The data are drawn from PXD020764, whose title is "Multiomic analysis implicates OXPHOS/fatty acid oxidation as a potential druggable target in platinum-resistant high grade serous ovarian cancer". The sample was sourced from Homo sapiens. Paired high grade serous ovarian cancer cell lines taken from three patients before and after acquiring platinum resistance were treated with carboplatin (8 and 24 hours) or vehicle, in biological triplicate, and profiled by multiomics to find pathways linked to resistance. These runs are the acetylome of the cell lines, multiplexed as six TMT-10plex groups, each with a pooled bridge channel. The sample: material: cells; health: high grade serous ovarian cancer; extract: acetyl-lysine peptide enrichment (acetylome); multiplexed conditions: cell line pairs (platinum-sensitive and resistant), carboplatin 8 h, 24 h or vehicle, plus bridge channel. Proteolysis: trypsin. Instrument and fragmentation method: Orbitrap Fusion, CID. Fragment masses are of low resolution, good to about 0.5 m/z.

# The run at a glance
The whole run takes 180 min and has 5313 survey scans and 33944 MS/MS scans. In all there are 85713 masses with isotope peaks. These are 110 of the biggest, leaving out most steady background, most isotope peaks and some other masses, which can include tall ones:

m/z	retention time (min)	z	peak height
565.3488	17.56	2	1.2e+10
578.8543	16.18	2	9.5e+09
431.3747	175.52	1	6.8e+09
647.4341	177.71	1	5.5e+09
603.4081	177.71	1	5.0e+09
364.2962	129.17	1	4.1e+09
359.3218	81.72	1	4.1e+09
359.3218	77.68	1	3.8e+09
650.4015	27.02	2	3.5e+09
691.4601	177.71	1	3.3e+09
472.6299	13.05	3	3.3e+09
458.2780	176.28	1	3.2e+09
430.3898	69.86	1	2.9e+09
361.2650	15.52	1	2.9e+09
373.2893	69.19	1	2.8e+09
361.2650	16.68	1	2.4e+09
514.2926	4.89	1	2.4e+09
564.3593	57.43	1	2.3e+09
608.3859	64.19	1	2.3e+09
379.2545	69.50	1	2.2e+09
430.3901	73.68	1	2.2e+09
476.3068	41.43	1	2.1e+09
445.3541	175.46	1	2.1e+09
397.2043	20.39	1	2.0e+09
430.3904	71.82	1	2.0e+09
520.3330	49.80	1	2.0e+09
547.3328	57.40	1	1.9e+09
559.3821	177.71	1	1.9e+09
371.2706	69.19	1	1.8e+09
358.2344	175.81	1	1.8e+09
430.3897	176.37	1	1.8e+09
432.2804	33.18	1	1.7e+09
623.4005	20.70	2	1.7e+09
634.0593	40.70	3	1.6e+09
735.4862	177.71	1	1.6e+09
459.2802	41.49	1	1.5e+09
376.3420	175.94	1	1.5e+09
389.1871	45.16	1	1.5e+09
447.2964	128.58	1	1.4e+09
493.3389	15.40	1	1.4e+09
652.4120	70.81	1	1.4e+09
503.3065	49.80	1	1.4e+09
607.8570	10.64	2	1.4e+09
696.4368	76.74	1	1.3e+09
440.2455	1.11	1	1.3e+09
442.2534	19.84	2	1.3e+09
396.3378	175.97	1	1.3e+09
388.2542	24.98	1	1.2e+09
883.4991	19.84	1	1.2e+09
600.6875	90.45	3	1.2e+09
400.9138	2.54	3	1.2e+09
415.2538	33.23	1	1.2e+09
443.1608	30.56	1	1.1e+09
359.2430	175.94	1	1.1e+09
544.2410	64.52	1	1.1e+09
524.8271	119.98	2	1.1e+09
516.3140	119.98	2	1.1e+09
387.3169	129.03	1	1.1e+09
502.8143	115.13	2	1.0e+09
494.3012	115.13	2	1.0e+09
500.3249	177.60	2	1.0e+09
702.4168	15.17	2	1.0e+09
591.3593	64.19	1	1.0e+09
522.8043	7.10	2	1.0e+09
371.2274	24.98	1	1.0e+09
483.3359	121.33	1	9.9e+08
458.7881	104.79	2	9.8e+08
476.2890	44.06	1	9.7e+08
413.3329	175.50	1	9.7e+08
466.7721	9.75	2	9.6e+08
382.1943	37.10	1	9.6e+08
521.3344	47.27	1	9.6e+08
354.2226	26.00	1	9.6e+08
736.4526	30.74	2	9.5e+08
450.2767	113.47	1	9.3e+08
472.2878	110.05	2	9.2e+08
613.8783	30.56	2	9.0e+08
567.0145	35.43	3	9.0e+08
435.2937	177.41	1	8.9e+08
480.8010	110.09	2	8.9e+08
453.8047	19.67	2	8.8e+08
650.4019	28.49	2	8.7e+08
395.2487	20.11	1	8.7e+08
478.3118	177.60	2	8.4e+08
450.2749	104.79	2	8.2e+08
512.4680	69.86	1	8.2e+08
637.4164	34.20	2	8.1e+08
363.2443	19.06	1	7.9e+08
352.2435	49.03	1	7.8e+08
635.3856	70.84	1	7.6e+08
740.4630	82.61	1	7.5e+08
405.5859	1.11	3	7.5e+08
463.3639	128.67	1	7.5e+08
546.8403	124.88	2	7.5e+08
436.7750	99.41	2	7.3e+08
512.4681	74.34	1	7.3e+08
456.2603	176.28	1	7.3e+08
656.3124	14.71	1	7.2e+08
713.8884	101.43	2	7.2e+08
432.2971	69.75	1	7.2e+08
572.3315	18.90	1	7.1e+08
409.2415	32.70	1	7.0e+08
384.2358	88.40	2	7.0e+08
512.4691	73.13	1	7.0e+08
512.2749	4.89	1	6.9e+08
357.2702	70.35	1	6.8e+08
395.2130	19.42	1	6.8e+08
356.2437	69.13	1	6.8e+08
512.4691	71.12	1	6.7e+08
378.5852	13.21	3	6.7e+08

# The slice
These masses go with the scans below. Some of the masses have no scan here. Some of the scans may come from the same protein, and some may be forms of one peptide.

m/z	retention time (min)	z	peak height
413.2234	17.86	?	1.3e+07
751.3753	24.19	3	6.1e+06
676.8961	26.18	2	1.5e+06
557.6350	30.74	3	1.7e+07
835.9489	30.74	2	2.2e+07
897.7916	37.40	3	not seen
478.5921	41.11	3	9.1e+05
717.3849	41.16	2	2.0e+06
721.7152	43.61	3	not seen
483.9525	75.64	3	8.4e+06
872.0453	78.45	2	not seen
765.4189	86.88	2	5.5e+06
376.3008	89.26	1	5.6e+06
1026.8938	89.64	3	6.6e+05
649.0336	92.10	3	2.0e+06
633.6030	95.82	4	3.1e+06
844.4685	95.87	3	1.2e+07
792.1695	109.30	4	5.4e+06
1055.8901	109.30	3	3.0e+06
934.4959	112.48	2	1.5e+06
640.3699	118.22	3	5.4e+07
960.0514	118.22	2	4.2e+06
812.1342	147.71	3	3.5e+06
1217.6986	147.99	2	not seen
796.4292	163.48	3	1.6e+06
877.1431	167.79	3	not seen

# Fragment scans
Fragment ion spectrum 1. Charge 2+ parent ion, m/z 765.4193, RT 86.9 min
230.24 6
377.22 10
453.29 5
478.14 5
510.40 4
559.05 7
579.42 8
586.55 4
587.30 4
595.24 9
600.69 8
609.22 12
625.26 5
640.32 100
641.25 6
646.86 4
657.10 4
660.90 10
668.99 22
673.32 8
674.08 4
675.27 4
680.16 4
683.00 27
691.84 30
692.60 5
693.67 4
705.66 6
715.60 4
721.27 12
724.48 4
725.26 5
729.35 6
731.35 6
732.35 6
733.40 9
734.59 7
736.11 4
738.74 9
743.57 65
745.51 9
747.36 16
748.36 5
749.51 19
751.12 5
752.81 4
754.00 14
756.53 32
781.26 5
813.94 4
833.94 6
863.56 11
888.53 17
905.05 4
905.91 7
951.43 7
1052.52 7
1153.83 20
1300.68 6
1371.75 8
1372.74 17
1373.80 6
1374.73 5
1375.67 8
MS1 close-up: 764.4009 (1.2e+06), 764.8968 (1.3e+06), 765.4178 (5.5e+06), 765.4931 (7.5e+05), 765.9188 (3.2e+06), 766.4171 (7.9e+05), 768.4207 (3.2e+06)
Putative IDs:
  [TMT6plex]-FTTK[Acetyl]RPNTFF, firm, 99%
Source protein: Large ribosomal subunit protein eL20 (RPL18A, Q02543)
What each peak is:
mz,ion
377.22,b1+
478.14,b2+
510.40,y4-H2O+
579.42,b3+
625.26,y5+
683.00,b9++
731.35,b4-H2O+
732.35,b4-NH3+
749.51,b4+
756.53,precursor-H2O++
888.53,b5-NH3+
951.43,y7+
1052.52,y8+
1153.83,y9+

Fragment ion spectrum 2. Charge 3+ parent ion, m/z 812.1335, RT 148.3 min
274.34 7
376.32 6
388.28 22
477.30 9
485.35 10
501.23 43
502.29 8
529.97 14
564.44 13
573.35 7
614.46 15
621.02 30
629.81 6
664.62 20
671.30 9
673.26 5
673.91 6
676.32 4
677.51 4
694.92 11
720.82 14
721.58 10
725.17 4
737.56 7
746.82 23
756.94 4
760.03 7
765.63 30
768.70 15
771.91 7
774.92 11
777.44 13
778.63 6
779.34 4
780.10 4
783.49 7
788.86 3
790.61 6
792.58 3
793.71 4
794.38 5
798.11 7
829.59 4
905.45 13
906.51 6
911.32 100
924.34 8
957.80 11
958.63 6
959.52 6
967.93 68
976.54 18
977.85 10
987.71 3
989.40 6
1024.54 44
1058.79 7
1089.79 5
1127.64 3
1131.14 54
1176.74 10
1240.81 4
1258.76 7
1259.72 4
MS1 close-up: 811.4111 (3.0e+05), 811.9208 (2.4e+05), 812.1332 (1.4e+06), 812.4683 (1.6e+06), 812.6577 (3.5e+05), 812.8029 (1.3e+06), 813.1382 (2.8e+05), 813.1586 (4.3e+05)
Putative IDs:
  [TMT6plex]-QVTITGSAASISLAQYLINVR, firm, 99%
Source protein: Poly(rC)-binding protein 2 (PCBP2, Q15366)
What each peak is:
mz,ion
274.34,y2+
388.28,y3+
501.23,y4+
502.29,y4+ isotope
529.97,b9++
564.44,b10-H2O++
573.35,b10++
614.46,y5+
621.02,b11-H2O++
629.81,b11++
664.62,b12-H2O++
671.30,b4+
720.82,b13-H2O++
760.03,y14++
765.63,b14++
777.44,y6+
778.63,y6+ isotope
905.45,y7+
906.51,y7+ isotope
911.32,b16++
967.93,b17++
976.54,y8+
987.71,b8+
1024.54,b18++
1058.79,b9+
1089.79,y9+
1127.64,b10-H2O+
1131.14,b20++
1176.74,y10+
1258.76,b11+
1259.72,b11+ isotope

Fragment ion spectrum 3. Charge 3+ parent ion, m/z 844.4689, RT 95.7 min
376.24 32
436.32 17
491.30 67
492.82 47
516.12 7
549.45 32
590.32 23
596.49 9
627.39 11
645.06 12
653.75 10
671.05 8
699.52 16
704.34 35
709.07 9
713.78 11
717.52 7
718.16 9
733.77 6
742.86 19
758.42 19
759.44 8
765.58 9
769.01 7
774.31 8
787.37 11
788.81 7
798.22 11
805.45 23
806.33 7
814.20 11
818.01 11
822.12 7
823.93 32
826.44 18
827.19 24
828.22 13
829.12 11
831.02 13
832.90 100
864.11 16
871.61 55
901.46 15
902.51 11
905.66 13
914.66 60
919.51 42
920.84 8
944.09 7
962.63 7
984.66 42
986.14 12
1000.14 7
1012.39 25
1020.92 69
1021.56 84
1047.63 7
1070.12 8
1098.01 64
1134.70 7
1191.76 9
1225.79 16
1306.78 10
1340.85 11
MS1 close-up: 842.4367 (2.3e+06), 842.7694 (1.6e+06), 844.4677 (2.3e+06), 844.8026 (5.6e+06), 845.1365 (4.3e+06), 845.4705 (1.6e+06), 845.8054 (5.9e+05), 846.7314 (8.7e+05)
Putative IDs:
  [TMT6plex]-AGVK[Acetyl]MILIQDGSQNTNVDK[TMT6plex], firm, 99%
Source protein: Far upstream element-binding protein 2 (KHSRP, Q92945)
What each peak is:
mz,ion
376.24,y1+
436.32,b6++
491.30,y2+
492.82,b7++
549.45,b8++
590.32,y3+
596.49,y9++
627.39,b4+
645.06,y10-H2O++
653.75,y10++
671.05,b10++
699.52,b11++
704.34,y4+
709.07,y11-H2O++
718.16,y11++
742.86,b12++
758.42,b5+
759.44,b5+ isotope
765.58,y12-H2O++
774.31,y12++
787.37,y5-H2O+
805.45,y5+
806.33,y5+ isotope
822.12,y13-H2O++
831.02,y13++
864.11,b14++
871.61,b6+
901.46,y6-H2O+
905.66,b15-H2O++
914.66,b15++
919.51,y6+
944.09,y15-H2O++
962.63,b16-H2O++
984.66,b7+
1020.92,b17++
1047.63,y7+
1134.70,y8+
1191.76,y9+
1225.79,b9+
1306.78,y10+
1340.85,b10+

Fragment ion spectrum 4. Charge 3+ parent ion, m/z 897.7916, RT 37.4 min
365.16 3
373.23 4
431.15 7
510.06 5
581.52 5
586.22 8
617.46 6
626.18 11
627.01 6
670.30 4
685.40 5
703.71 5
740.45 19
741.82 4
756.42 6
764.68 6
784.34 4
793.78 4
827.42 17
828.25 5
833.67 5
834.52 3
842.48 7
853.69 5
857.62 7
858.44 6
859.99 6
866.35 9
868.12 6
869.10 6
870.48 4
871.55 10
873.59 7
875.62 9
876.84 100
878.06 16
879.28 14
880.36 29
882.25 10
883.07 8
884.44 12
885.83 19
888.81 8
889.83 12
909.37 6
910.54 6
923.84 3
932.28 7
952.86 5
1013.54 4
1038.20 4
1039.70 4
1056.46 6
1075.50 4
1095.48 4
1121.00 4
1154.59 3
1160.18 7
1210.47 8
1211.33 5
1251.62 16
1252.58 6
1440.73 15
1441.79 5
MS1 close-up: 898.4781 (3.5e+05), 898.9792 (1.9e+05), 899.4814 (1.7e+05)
Putative IDs:
  [TMT6plex]-GK[Acetyl]VEAAGPGGESEPTGSGGTLAHTPR, firm, 99%
Source protein: Histone-lysine N-methyltransferase 2B (KMT2B, Q9UMN6)
What each peak is:
mz,ion
373.23,y3+
626.18,y13++
685.40,b4+
756.42,b5+
827.42,b6+ or y17++
866.35,b7-H2O+
884.44,b7+
909.37,y9+
1095.48,b10+
1154.59,y12+
1160.18,b23++
1210.47,b24++
1251.62,y13+
1252.58,y13+ isotope
1440.73,b13+
1441.79,b13+ isotope

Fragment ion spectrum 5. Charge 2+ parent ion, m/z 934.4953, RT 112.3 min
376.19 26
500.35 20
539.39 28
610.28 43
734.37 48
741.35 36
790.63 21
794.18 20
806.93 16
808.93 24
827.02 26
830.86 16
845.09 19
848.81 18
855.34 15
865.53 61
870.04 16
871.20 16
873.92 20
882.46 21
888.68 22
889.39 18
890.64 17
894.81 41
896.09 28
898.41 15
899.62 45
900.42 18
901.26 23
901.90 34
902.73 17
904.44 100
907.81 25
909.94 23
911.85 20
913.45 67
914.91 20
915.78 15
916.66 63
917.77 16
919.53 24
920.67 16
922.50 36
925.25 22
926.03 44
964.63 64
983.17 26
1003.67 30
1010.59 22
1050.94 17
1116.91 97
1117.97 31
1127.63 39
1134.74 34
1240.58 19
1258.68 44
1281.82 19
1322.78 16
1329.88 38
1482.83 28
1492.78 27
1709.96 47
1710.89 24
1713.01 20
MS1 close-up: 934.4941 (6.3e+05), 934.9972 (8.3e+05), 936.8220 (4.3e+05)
Putative IDs:
  [TMT6plex]-GVNSFMVYMAYK[TMT6plex], firm, 99%
Source protein: Dihydropyrimidinase-related protein 3 (DPYSL3, Q14195)
What each peak is:
mz,ion
376.19,y1+
500.35,b3+
539.39,y2+
610.28,y3+
734.37,b5+
741.35,y4+
865.53,b6+
904.44,y5+
964.63,b7+
1003.67,y6+
1127.63,b8+
1134.74,y7+
1240.58,b9-H2O+
1258.68,b9+
1281.82,y8+
1329.88,b10+
1482.83,y10+
1492.78,b11+

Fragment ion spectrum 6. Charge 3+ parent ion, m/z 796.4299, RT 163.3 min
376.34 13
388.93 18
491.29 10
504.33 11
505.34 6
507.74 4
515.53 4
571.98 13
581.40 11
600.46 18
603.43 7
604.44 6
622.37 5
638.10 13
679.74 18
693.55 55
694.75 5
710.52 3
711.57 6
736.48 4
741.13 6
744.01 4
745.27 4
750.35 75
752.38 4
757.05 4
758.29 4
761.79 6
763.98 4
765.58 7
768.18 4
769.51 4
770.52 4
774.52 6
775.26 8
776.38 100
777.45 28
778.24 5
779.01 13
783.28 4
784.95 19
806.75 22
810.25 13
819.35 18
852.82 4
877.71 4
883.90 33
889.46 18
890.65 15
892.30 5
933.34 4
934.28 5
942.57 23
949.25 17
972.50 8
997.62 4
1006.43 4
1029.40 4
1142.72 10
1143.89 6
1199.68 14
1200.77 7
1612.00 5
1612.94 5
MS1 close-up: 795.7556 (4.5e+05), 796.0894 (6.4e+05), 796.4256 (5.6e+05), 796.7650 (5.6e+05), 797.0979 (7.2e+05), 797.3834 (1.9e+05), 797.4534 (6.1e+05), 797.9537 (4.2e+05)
Putative IDs:
  [TMT6plex]-TYDTYVGIGWLIPGMDK[TMT6plex], firm, 99%
Source protein: Peptidyl-prolyl cis-trans isomerase FKBP9 (FKBP9, O95302)
What each peak is:
mz,ion
376.34,y1+
388.93,y5++
491.29,y2+
571.98,b8++
581.40,a3+
600.46,b9++
622.37,y3+
679.74,y10++ or y4+
693.55,b10++
710.52,b4+
741.13,b11-H2O++
750.35,b11++
776.38,y5+
777.45,y5+ isotope
806.75,b12++
883.90,b14++
889.46,y6+
949.25,b15++
972.50,b6+
997.62,b16-H2O++
1142.72,b8+
1143.89,b8+ isotope
1199.68,b9+
1200.77,b9+ isotope
1612.00,b12+
1612.94,b12+ isotope

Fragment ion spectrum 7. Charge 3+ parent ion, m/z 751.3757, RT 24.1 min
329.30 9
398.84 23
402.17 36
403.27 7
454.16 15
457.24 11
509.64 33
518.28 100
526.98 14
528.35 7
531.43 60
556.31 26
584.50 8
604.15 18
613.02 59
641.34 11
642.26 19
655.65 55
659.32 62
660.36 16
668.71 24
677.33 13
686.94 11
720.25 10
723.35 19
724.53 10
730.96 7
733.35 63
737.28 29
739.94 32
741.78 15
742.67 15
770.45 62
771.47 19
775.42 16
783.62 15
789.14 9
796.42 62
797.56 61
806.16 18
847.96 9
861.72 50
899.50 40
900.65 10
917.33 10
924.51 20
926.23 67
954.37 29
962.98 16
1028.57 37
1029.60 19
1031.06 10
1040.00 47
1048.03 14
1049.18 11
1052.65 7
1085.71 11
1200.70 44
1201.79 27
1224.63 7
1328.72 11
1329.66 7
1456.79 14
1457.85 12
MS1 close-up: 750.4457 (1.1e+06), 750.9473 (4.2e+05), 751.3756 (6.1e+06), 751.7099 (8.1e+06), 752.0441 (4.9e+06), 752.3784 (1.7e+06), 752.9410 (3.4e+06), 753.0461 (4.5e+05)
Putative IDs:
  [TMT6plex]-VQVVDEEGDQQHQEGK[Acetyl]R, firm, 99%
Source protein: Transcription factor Sp3 (SP3, Q02447)
What each peak is:
mz,ion
329.30,b1+
398.84,y6++
402.17,y3+
403.27,y3+ isotope
457.24,b2+
526.98,y8++
528.35,a3+
531.43,y4+
556.31,b3+
584.50,y9++
613.02,y10++
641.34,y5-H2O+
642.26,y16+++ or y5-NH3+
659.32,y5+
660.36,y5+ isotope
677.33,y11++
741.78,y12++
770.45,b5+
771.47,b5+ isotope
796.42,y6+
861.72,b13++
899.50,b6+
900.65,b6+ isotope
924.51,y7+
926.23,b14++
954.37,b15++
1028.57,b7+
1029.60,b7+ isotope
1040.00,b16++
1052.65,y8+
1085.71,b8+
1200.70,b9+
1201.79,b9+ isotope
1224.63,y10+
1328.72,b10+
1329.66,b10+ isotope
1456.79,b11+
1457.85,b11+ isotope

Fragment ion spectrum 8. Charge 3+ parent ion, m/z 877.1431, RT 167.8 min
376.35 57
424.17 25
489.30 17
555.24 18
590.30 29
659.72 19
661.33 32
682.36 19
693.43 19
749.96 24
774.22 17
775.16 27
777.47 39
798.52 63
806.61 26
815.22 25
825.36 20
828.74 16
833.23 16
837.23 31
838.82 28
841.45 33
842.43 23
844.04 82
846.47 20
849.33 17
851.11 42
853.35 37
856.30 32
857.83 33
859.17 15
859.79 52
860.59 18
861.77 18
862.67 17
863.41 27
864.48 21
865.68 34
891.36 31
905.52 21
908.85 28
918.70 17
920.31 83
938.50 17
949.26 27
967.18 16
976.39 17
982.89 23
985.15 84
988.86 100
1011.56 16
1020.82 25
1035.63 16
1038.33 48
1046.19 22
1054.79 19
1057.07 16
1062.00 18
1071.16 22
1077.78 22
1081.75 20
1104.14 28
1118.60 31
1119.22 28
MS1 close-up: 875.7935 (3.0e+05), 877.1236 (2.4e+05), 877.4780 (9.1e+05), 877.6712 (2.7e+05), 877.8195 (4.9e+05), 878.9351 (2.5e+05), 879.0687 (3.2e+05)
Putative IDs:
  [TMT6plex]-LILLWNVYGDC[Carbamidomethyl]DNYATLK[TMT6plex], firm, 99%
Source protein: U5 small nuclear ribonucleoprotein 40 kDa protein (SNRNP40, Q96DI7)
What each peak is:
mz,ion
376.35,y1+
489.30,y2+
590.30,y3+
661.33,y4+
682.36,b4+
693.43,y10++
775.16,y11++
846.47,b12++
938.50,y6+
985.15,b14++
1011.56,b15-H2O++
1020.82,b15++
1071.16,b16++
1081.75,b7+
1118.60,b17-H2O++

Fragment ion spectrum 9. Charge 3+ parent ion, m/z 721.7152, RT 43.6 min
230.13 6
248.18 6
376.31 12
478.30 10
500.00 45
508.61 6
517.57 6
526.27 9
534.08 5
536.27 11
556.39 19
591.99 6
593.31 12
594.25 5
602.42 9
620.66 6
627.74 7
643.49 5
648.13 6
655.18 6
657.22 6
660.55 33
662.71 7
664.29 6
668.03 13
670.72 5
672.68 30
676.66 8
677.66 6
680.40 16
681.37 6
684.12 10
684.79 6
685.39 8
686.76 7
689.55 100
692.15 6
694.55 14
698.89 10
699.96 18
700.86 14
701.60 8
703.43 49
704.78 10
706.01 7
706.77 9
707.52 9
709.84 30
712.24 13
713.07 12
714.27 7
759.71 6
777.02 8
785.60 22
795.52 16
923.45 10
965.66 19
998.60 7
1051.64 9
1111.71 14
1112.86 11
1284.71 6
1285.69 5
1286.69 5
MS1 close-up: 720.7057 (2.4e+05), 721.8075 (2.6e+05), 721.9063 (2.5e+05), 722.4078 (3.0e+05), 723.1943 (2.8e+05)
Putative IDs:
  [TMT6plex]-GGEQINK[Acetyl]IQQDSGC[Carbamidomethyl]K[TMT6plex] isolated at M+1, firm, 99%
Source protein: Far upstream element-binding protein 2 (KHSRP, Q92945)
What each peak is:
mz,ion
376.31,y1+
500.00,b7++
526.27,y7++
536.27,y2+
556.39,b8++
593.31,y3+
594.25,y3+ isotope
668.03,y9++
680.40,y4+
681.37,y4+ isotope
785.60,b12++
795.52,y5+
923.45,y6+
998.60,b7+
1051.64,y7+
1111.71,b8+
1112.86,b8+ isotope

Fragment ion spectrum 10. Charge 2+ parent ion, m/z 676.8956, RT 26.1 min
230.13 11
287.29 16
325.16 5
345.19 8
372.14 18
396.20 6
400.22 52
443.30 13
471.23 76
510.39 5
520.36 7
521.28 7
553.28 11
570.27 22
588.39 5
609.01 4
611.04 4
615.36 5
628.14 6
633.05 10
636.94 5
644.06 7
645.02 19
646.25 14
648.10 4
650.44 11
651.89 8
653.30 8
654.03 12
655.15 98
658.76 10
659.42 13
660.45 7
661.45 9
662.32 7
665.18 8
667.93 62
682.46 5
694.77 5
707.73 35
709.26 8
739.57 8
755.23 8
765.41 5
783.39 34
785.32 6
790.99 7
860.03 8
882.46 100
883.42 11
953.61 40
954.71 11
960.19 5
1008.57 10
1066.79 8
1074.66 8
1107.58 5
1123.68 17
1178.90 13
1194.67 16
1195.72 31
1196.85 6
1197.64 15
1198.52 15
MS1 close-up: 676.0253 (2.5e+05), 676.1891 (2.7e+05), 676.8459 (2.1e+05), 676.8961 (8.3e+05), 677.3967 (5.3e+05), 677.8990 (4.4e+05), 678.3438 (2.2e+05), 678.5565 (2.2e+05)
Putative IDs:
  [TMT6plex]-GLAPNTPGK[Acetyl]AR, firm, 99%
Source protein: Protein regulator of cytokinesis 1 (PRC1, O43663)
What each peak is:
mz,ion
287.29,b1+
372.14,a2+
400.22,b2+
443.30,a3+
471.23,b3+
553.28,y5-NH3+
570.27,y5+
653.30,y6-H2O+
667.93,precursor-H2O++
682.46,b5+
765.41,b6-H2O+
783.39,b6+
785.32,y7+
882.46,y8+
883.42,y8+ isotope
953.61,y9+
954.71,y9+ isotope
1107.58,b9+

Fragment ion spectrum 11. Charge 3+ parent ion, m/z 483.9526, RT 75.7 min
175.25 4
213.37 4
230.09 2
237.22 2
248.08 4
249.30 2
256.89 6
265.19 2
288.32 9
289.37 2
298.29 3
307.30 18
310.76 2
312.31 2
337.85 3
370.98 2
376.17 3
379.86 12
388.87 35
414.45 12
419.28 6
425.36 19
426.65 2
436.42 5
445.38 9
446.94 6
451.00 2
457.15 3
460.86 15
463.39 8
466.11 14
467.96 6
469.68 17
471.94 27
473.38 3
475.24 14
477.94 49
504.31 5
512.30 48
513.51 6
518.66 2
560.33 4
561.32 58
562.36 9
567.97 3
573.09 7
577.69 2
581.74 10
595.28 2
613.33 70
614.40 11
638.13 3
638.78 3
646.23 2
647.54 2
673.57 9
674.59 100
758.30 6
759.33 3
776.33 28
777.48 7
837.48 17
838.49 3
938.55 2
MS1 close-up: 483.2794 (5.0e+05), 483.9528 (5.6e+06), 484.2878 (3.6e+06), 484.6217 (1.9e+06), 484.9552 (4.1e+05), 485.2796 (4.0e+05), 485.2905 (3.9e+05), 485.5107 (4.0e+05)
Putative IDs:
  [TMT6plex]-ALFLYTSHLR, firm, 99%
Source protein: Antiviral innate immune response receptor RIG-I (RIGI, O95786)
What each peak is:
mz,ion
175.25,y1+
288.32,y2+
307.30,y5++
379.86,y6-H2O++
388.87,y6++
414.45,b2+
419.28,b5++
425.36,y3+
445.38,y7++
460.86,b6-H2O++
469.68,b6++
477.94,precursor-H2O+++
512.30,y4+
561.32,b3+
562.36,b3+ isotope
581.74,b8++
613.33,y5+
614.40,y5+ isotope
674.59,b4+
776.33,y6+
777.48,y6+ isotope
837.48,b5+
838.49,b5+ isotope
938.55,b6+

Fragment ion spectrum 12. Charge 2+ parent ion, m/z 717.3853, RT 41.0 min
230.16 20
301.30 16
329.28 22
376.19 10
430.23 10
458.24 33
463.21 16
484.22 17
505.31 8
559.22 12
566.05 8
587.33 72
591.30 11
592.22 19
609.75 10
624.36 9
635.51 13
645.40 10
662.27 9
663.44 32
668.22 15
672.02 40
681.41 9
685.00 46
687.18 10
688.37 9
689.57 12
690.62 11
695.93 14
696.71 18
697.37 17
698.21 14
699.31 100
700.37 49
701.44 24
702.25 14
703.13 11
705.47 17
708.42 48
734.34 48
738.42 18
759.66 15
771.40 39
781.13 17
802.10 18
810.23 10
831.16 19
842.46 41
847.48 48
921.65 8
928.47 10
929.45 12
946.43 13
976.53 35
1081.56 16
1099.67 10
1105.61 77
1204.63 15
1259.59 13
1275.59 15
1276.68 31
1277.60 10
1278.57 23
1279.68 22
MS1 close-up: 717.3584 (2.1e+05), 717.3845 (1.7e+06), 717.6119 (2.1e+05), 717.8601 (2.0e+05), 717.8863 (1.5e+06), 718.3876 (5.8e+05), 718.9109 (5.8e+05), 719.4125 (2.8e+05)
Putative IDs:
  [TMT6plex]-VEEIAASK[Acetyl]C[Carbamidomethyl]R, firm, 99%
Source protein: Large ribosomal subunit protein eL20 (RPL18A, Q02543)
What each peak is:
mz,ion
301.30,a1+
329.28,b1+
430.23,a2+
458.24,b2+
505.31,y3+
559.22,a3+
587.33,b3+
592.22,y4+
663.44,y5+
708.42,precursor-H2O++
734.34,y6+
771.40,b5+
842.46,b6+
847.48,y7+
929.45,b7+
976.53,y8+
1081.56,b8-H2O+
1099.67,b8+
1105.61,y9+
1259.59,b9+

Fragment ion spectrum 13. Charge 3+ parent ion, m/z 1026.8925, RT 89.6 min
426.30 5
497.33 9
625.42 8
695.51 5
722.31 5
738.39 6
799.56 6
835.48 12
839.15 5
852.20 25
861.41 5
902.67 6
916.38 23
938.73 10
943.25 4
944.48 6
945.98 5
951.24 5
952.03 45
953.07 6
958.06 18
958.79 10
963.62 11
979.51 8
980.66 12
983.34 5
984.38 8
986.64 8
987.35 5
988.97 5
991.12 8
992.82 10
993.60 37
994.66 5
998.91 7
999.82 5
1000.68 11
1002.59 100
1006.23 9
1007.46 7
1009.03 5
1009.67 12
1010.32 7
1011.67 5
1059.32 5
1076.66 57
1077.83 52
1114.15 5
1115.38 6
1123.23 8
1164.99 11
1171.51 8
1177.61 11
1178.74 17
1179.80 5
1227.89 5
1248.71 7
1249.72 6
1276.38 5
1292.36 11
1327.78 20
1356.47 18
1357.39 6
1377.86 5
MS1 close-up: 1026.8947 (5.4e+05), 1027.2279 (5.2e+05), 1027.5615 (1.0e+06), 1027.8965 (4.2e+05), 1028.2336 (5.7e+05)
Putative IDs:
  [TMT6plex]-HELLLGAGSGPGAGQQQATPGALLQAGPPR, firm, 99%
Source protein: U5 small nuclear ribonucleoprotein 40 kDa protein (SNRNP40, Q96DI7)
What each peak is:
mz,ion
426.30,y4+
497.33,y5+
625.42,y6+
695.51,b13++
738.39,y7+
835.48,b5+
852.20,b16++
916.38,b17++
958.06,y20++
963.62,b7+
979.51,y10+
986.64,y21++
1076.66,y11+
1177.61,y12+
1227.89,b24++
1248.71,y13+
1249.72,y13+ isotope
1292.36,y28++

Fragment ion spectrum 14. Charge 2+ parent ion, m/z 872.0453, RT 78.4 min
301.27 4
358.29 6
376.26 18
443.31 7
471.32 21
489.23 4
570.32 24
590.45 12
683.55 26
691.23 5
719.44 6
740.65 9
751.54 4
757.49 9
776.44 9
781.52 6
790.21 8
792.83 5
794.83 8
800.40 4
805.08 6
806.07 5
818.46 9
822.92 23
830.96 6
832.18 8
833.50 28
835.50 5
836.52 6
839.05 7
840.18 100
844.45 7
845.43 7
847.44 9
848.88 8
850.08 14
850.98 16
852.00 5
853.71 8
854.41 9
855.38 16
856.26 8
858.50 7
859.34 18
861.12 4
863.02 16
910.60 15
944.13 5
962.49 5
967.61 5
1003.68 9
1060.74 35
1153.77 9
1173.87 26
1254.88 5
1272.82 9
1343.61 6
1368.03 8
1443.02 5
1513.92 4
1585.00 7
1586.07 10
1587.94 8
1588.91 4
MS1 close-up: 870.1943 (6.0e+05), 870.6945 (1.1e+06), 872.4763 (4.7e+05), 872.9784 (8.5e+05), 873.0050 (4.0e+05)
Putative IDs:
  [TMT6plex]-AGLVIGK[Acetyl]GGETIK[TMT6plex], firm, 99%
Source protein: Far upstream element-binding protein 2 (KHSRP, Q92945) (or a close relative)
What each peak is:
mz,ion
301.27,b1+
376.26,y1+
443.31,a3+
471.32,b3+
570.32,b4+
590.45,y3+
683.55,b5+
719.44,y4+
740.65,b6+
776.44,y5+
833.50,y6+
863.02,precursor-H2O++
910.60,b7+
967.61,b8+
1003.68,y7+
1060.74,y8+
1153.77,b10+
1173.87,y9+
1272.82,y10+
1443.02,y12+

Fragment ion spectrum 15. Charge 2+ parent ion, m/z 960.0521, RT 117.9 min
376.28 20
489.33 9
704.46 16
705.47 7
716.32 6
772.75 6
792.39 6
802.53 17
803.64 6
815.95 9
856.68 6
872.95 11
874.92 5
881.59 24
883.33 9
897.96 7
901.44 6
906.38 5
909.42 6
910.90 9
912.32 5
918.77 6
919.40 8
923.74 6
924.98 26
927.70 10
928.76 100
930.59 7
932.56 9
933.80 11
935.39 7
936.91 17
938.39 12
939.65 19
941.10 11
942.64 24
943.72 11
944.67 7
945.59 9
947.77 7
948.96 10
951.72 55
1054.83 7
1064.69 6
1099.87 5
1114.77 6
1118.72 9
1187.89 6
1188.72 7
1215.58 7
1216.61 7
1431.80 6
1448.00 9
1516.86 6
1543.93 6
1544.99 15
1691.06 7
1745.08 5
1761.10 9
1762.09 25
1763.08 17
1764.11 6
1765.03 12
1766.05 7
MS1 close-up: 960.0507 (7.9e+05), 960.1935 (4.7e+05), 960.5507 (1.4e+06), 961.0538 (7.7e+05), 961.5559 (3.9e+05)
Putative IDs:
  [TMT6plex]-SRFWYFVSQLK[TMT6plex], good, 90%
Source protein: Large ribosomal subunit protein eL20 (RPL18A, Q02543)
What each peak is:
mz,ion
376.28,y1+
489.33,y2+
704.46,y4+
705.47,y4+ isotope
932.56,y6-H2O+
1215.58,b7+
1543.93,b10+

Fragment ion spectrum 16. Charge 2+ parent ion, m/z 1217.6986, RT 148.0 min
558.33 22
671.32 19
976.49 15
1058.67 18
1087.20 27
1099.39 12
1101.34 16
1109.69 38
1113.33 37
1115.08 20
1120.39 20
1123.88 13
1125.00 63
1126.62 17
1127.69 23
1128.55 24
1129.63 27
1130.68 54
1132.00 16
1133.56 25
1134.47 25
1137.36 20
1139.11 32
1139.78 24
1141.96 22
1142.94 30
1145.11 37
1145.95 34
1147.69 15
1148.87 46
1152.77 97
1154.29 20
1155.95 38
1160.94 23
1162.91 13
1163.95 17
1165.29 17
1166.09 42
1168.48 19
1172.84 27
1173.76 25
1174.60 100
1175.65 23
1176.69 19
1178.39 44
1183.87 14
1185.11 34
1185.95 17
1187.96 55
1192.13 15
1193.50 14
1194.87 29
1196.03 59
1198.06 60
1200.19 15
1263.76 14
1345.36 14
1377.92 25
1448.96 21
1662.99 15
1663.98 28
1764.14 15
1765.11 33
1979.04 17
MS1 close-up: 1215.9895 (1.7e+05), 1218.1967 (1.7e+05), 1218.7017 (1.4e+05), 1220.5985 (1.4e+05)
Same neutral mass as scan 2, at another charge and at about the same time. Shared peaks include scan 2's b4+, b9+ and y8+.
Putative IDs:
  [TMT6plex]-QVTITGSAASISLAQYLINVR, good, 90%
Source protein: Poly(rC)-binding protein 2 (PCBP2, Q15366)
What each peak is:
mz,ion
558.33,b3+
671.32,b4+
976.49,y8+
1058.67,b9+
1127.69,b10-H2O+
1128.55,b10-NH3+
1662.99,y16+
1764.14,y17+

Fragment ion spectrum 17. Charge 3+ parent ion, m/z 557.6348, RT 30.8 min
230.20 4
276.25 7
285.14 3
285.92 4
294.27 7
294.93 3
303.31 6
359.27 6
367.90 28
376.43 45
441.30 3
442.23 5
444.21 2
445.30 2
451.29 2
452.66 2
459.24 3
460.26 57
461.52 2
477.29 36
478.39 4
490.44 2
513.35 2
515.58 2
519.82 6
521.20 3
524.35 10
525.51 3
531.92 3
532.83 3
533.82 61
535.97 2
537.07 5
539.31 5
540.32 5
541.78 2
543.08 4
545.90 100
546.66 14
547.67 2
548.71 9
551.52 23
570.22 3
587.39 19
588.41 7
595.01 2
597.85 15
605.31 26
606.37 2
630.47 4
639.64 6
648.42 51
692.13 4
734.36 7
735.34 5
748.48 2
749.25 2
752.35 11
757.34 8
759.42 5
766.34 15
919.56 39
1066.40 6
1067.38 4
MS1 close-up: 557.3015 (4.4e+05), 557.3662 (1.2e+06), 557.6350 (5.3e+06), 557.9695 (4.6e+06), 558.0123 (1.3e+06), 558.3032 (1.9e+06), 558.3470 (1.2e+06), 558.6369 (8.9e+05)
Putative IDs:
  [TMT6plex]-QSSC[Carbamidomethyl]GK[Acetyl]FQTK[TMT6plex], firm, 99%
Source protein: ATP-dependent RNA helicase DDX24 (DDX24, Q9GZR7)
What each peak is:
mz,ion
376.43,y1+
445.30,b2+
459.24,y2-H2O+
460.26,b6++
477.29,y2+
478.39,y2+ isotope
490.44,y6++
533.82,b7++
551.52,precursor-H2O+++
570.22,y7++
587.39,y3-H2O+
588.41,y3-H2O+ isotope
597.85,b8++
605.31,y3+
606.37,y3+ isotope
648.42,b9++
734.36,y4-H2O+
749.25,b5+
752.35,y4+
919.56,b6+
1066.40,b7+
1067.38,b7+ isotope

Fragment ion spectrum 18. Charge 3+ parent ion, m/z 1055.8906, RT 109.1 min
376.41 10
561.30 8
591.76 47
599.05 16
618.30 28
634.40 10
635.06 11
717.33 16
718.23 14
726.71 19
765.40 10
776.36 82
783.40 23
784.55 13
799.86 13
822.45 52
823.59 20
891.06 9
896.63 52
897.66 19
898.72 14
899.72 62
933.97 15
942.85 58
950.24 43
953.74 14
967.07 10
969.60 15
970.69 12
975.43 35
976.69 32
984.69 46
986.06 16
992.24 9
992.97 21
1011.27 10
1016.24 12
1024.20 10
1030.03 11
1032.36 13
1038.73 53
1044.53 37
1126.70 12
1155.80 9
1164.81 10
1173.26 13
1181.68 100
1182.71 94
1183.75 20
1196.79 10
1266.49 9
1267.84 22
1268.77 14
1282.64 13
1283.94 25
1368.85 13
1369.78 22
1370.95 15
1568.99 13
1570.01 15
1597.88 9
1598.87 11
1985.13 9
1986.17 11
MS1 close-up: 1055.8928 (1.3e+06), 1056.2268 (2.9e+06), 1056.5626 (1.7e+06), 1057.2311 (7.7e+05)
Putative IDs:
  [TMT6plex]-QIAAK[Acetyl]IGGDAATTVNNSTPDFGFGGQK[TMT6plex], firm, 99%
Source protein: Far upstream element-binding protein 2 (KHSRP, Q92945)
What each peak is:
mz,ion
376.41,y1+
561.30,y3+
591.76,y9++
599.05,b10++
618.30,y4+
634.40,b11++
726.71,b13-H2O++
765.40,y5+
776.36,b14-H2O++ or b14-NH3++
783.40,b5+
784.55,b5+ isotope
799.86,y13++
822.45,y6+
823.59,y6+ isotope
896.63,b6+
897.66,b6+ isotope
899.72,y15++
942.85,b17++
950.24,y16++
953.74,b7+
969.60,y7+
976.69,y17-H2O++
992.97,b18++
1126.70,y21-H2O++
1181.68,y9+
1182.71,y9+ isotope
1196.79,b10+
1267.84,b11+
1268.77,b11+ isotope
1282.64,y10+
1368.85,b12+
1369.78,y11+
1370.95,y11+ isotope
1568.99,b14+
1570.01,b14+ isotope
1597.88,y13+
1985.13,b18+
1986.17,b18+ isotope

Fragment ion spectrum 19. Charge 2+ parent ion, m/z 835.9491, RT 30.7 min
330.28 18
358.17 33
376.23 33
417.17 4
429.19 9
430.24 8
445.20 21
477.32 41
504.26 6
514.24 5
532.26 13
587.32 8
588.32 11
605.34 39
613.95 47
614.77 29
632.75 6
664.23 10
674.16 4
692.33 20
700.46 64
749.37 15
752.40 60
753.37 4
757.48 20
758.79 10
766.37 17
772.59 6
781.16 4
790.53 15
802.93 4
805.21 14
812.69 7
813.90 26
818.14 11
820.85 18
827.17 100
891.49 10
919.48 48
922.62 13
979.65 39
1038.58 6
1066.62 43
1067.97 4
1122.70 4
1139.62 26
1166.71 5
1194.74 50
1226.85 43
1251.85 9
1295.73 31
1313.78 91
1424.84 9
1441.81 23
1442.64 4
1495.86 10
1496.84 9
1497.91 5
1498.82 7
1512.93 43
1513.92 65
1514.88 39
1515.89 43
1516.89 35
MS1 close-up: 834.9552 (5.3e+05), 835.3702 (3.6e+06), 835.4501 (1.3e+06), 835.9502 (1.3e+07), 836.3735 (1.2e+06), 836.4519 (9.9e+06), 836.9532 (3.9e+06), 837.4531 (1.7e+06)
Same neutral mass as scan 17, in a different charge state and at about the same time. The peaks in common include scan 17's b2+, b5+, b6+, b7+, y1+, y2+, y3+ and y4+.
Putative IDs:
  [TMT6plex]-QSSC[Carbamidomethyl]GK[Acetyl]FQTK[TMT6plex], firm, 99%
Source protein: ATP-dependent RNA helicase DDX24 (DDX24, Q9GZR7)
What each peak is:
mz,ion
330.28,a1+
358.17,b1+
376.23,y1+
417.17,a2+
445.20,b2+
477.32,y2+
504.26,a3+
514.24,b3-H2O+
532.26,b3+
587.32,y3-H2O+
588.32,y3-NH3+
605.34,y3+
613.95,y8++
664.23,a4+
674.16,b4-H2O+
692.33,b4+
749.37,b5+
752.40,y4+
753.37,y4+ isotope
827.17,precursor-H2O++
891.49,a6+
919.48,b6+
922.62,y5+
979.65,y6+
1038.58,a7+
1066.62,b7+
1122.70,y7-NH3+
1139.62,y7+
1166.71,a8+
1194.74,b8+
1226.85,y8+
1295.73,b9+
1313.78,y9+

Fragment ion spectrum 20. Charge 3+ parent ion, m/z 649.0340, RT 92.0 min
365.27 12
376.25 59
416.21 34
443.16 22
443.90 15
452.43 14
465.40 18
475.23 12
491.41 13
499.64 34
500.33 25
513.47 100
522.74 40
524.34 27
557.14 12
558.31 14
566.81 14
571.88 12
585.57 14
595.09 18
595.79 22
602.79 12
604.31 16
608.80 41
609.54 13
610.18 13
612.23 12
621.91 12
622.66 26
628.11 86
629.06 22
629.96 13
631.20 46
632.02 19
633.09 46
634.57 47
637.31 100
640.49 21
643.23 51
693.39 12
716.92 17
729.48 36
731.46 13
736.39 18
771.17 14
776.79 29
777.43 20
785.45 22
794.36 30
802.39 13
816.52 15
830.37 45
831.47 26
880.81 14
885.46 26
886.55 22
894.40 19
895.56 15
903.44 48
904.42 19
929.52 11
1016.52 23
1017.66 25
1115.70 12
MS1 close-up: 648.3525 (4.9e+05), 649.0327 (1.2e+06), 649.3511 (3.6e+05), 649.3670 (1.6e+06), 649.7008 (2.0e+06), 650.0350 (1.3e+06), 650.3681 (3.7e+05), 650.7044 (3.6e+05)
Putative IDs:
  [TMT6plex]-YVYFTIVTTDHK[TMT6plex], firm, 99%
Source protein: Pleckstrin homology-like domain family A member 2 (PHLDA2, Q53GA4)
What each peak is:
mz,ion
365.27,a1+ or y4++
376.25,y1+
465.40,y6++
513.47,y2+
558.31,b7++
608.80,b8++
628.11,y3+
629.06,y3+ isotope
643.23,precursor-H2O+++
716.92,b10++
729.48,y4+
785.45,b11++
802.39,b4+
830.37,y5+
831.47,y5+ isotope
885.46,b5-H2O+
903.44,b5+
904.42,b5+ isotope
929.52,y6+
1016.52,b6+
1115.70,b7+

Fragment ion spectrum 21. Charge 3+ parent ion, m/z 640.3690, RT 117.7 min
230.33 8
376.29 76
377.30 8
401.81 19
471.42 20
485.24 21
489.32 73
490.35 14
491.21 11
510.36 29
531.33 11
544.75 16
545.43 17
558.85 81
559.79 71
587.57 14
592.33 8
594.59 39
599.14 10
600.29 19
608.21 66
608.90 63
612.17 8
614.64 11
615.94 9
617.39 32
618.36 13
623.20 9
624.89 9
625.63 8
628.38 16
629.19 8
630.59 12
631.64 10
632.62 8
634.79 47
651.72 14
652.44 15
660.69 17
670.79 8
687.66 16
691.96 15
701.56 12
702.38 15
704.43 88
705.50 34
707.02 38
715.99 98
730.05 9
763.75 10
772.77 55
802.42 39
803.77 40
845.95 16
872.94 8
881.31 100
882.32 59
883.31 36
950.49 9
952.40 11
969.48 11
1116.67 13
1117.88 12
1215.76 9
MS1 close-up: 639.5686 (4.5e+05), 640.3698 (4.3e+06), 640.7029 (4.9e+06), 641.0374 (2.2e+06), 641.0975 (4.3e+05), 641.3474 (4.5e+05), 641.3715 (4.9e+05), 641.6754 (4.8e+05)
Same neutral mass as scan 15, in a different charge state and at about the same time. The peaks in common include that scan's b7+, y1+, y2+ and y4+.
Putative IDs:
  [TMT6plex]-SRFWYFVSQLK[TMT6plex], firm, 99%
Source protein: Large ribosomal subunit protein eL20 (RPL18A, Q02543)
What each peak is:
mz,ion
376.29,y1+
377.30,y1+ isotope
471.42,y2-H2O+
485.24,b5++
489.32,y2+
490.35,y2+ isotope
558.85,b6++
592.33,a3+
608.21,b7++
617.39,y3+
618.36,y3+ isotope
651.72,b8++
704.43,y4+
705.50,y4+ isotope
707.02,b9-H2O++
715.99,b9++
772.77,b10++
802.42,y10++
950.49,y6+
969.48,b5+
1116.67,b6+
1215.76,b7+

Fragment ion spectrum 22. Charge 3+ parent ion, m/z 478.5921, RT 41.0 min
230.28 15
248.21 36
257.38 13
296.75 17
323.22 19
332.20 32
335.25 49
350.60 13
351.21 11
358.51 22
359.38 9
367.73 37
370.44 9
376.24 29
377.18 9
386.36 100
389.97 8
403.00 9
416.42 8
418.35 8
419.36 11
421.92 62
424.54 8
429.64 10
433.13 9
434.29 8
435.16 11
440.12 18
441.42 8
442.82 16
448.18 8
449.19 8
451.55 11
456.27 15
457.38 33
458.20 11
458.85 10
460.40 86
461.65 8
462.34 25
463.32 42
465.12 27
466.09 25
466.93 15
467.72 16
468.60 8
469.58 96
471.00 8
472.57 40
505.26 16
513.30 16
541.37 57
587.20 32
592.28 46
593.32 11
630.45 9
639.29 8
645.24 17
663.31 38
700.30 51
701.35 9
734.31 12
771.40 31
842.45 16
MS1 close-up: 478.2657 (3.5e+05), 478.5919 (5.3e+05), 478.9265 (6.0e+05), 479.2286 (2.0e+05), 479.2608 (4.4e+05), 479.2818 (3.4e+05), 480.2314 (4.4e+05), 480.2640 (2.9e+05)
The same neutral mass as scan 12, in a different charge state and at about the same time. Recurring here: scan 12's b3+, b5+, b6+, y3+, y4+, y5+ and y6+.
Putative IDs:
  [TMT6plex]-VEEIAASK[Acetyl]C[Carbamidomethyl]R, firm, 99%
Source protein: Large ribosomal subunit protein eL20 (RPL18A, Q02543)
What each peak is:
mz,ion
296.75,y4++
332.20,y5++
335.25,y2+
367.73,y6++
386.36,b5++
421.92,b6++
424.54,y7++
472.57,precursor-H2O+++
505.26,y3+
587.20,b3+
592.28,y4+
593.32,y4+ isotope
630.45,b9++
663.31,y5+
700.30,b4+
701.35,b4+ isotope
734.31,y6+
771.40,b5+
842.45,b6+

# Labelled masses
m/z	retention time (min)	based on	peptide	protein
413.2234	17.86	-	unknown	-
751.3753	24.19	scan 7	[TMT6plex]-VQVVDEEGDQQHQEGK[Acetyl]R	SP3
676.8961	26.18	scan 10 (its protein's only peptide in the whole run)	[TMT6plex]-GLAPNTPGK[Acetyl]AR	PRC1 (rests on one peptide)
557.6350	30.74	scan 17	[TMT6plex]-QSSC[Carbamidomethyl]GK[Acetyl]FQTK[TMT6plex]	DDX24
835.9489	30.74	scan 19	[TMT6plex]-QSSC[Carbamidomethyl]GK[Acetyl]FQTK[TMT6plex]	DDX24
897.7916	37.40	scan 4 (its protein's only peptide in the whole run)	[TMT6plex]-GK[Acetyl]VEAAGPGGESEPTGSGGTLAHTPR	KMT2B (rests on one peptide)
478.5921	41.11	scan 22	[TMT6plex]-VEEIAASK[Acetyl]C[Carbamidomethyl]R	RPL18A
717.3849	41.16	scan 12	[TMT6plex]-VEEIAASK[Acetyl]C[Carbamidomethyl]R	RPL18A
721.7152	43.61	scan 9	[TMT6plex]-GGEQINK[Acetyl]IQQDSGC[Carbamidomethyl]K[TMT6plex] isolated at M+1	KHSRP
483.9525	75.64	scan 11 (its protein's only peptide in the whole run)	[TMT6plex]-ALFLYTSHLR	RIGI (rests on one peptide)
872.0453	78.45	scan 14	[TMT6plex]-AGLVIGK[Acetyl]GGETIK[TMT6plex]	KHSRP (or a close relative)
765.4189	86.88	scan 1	[TMT6plex]-FTTK[Acetyl]RPNTFF	RPL18A
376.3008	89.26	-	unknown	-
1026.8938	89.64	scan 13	[TMT6plex]-HELLLGAGSGPGAGQQQATPGALLQAGPPR	SNRNP40
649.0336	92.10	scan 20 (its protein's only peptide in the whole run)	[TMT6plex]-YVYFTIVTTDHK[TMT6plex]	PHLDA2 (rests on one peptide)
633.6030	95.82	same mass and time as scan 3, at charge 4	[TMT6plex]-AGVK[Acetyl]MILIQDGSQNTNVDK[TMT6plex]	KHSRP
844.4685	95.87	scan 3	[TMT6plex]-AGVK[Acetyl]MILIQDGSQNTNVDK[TMT6plex]	KHSRP
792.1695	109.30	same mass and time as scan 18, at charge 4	[TMT6plex]-QIAAK[Acetyl]IGGDAATTVNNSTPDFGFGGQK[TMT6plex]	KHSRP
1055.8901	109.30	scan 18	[TMT6plex]-QIAAK[Acetyl]IGGDAATTVNNSTPDFGFGGQK[TMT6plex]	KHSRP
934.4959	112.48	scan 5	[TMT6plex]-GVNSFMVYMAYK[TMT6plex]	DPYSL3
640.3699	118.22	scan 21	[TMT6plex]-SRFWYFVSQLK[TMT6plex]	RPL18A
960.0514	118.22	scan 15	[TMT6plex]-SRFWYFVSQLK[TMT6plex]	RPL18A
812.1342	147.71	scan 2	[TMT6plex]-QVTITGSAASISLAQYLINVR	PCBP2
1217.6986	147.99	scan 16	[TMT6plex]-QVTITGSAASISLAQYLINVR	PCBP2
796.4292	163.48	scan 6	[TMT6plex]-TYDTYVGIGWLIPGMDK[TMT6plex]	FKBP9
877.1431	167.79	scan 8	[TMT6plex]-LILLWNVYGDC[Carbamidomethyl]DNYATLK[TMT6plex]	SNRNP40

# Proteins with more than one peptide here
- Scans 1, 12, 15, 21 and 22: 3 peptides of Large ribosomal subunit protein eL20 (RPL18A, Q02543). These scans cover residues 42-52, 129-138 and 167-176 of its 176 residues.
- Scans 3, 9, 14 and 18: 4 peptides of Far upstream element-binding protein 2 (KHSRP, Q92945). These scans cover residues 83-109, 163-177, 245-257 and 263-281 of its 711 residues. 1 of the peptides could also come from a close relative.
- Scans 8 and 13: 2 peptides of U5 small nuclear ribonucleoprotein 40 kDa protein (SNRNP40, Q96DI7). These scans cover residues 22-51 and 89-106 of its 357 residues.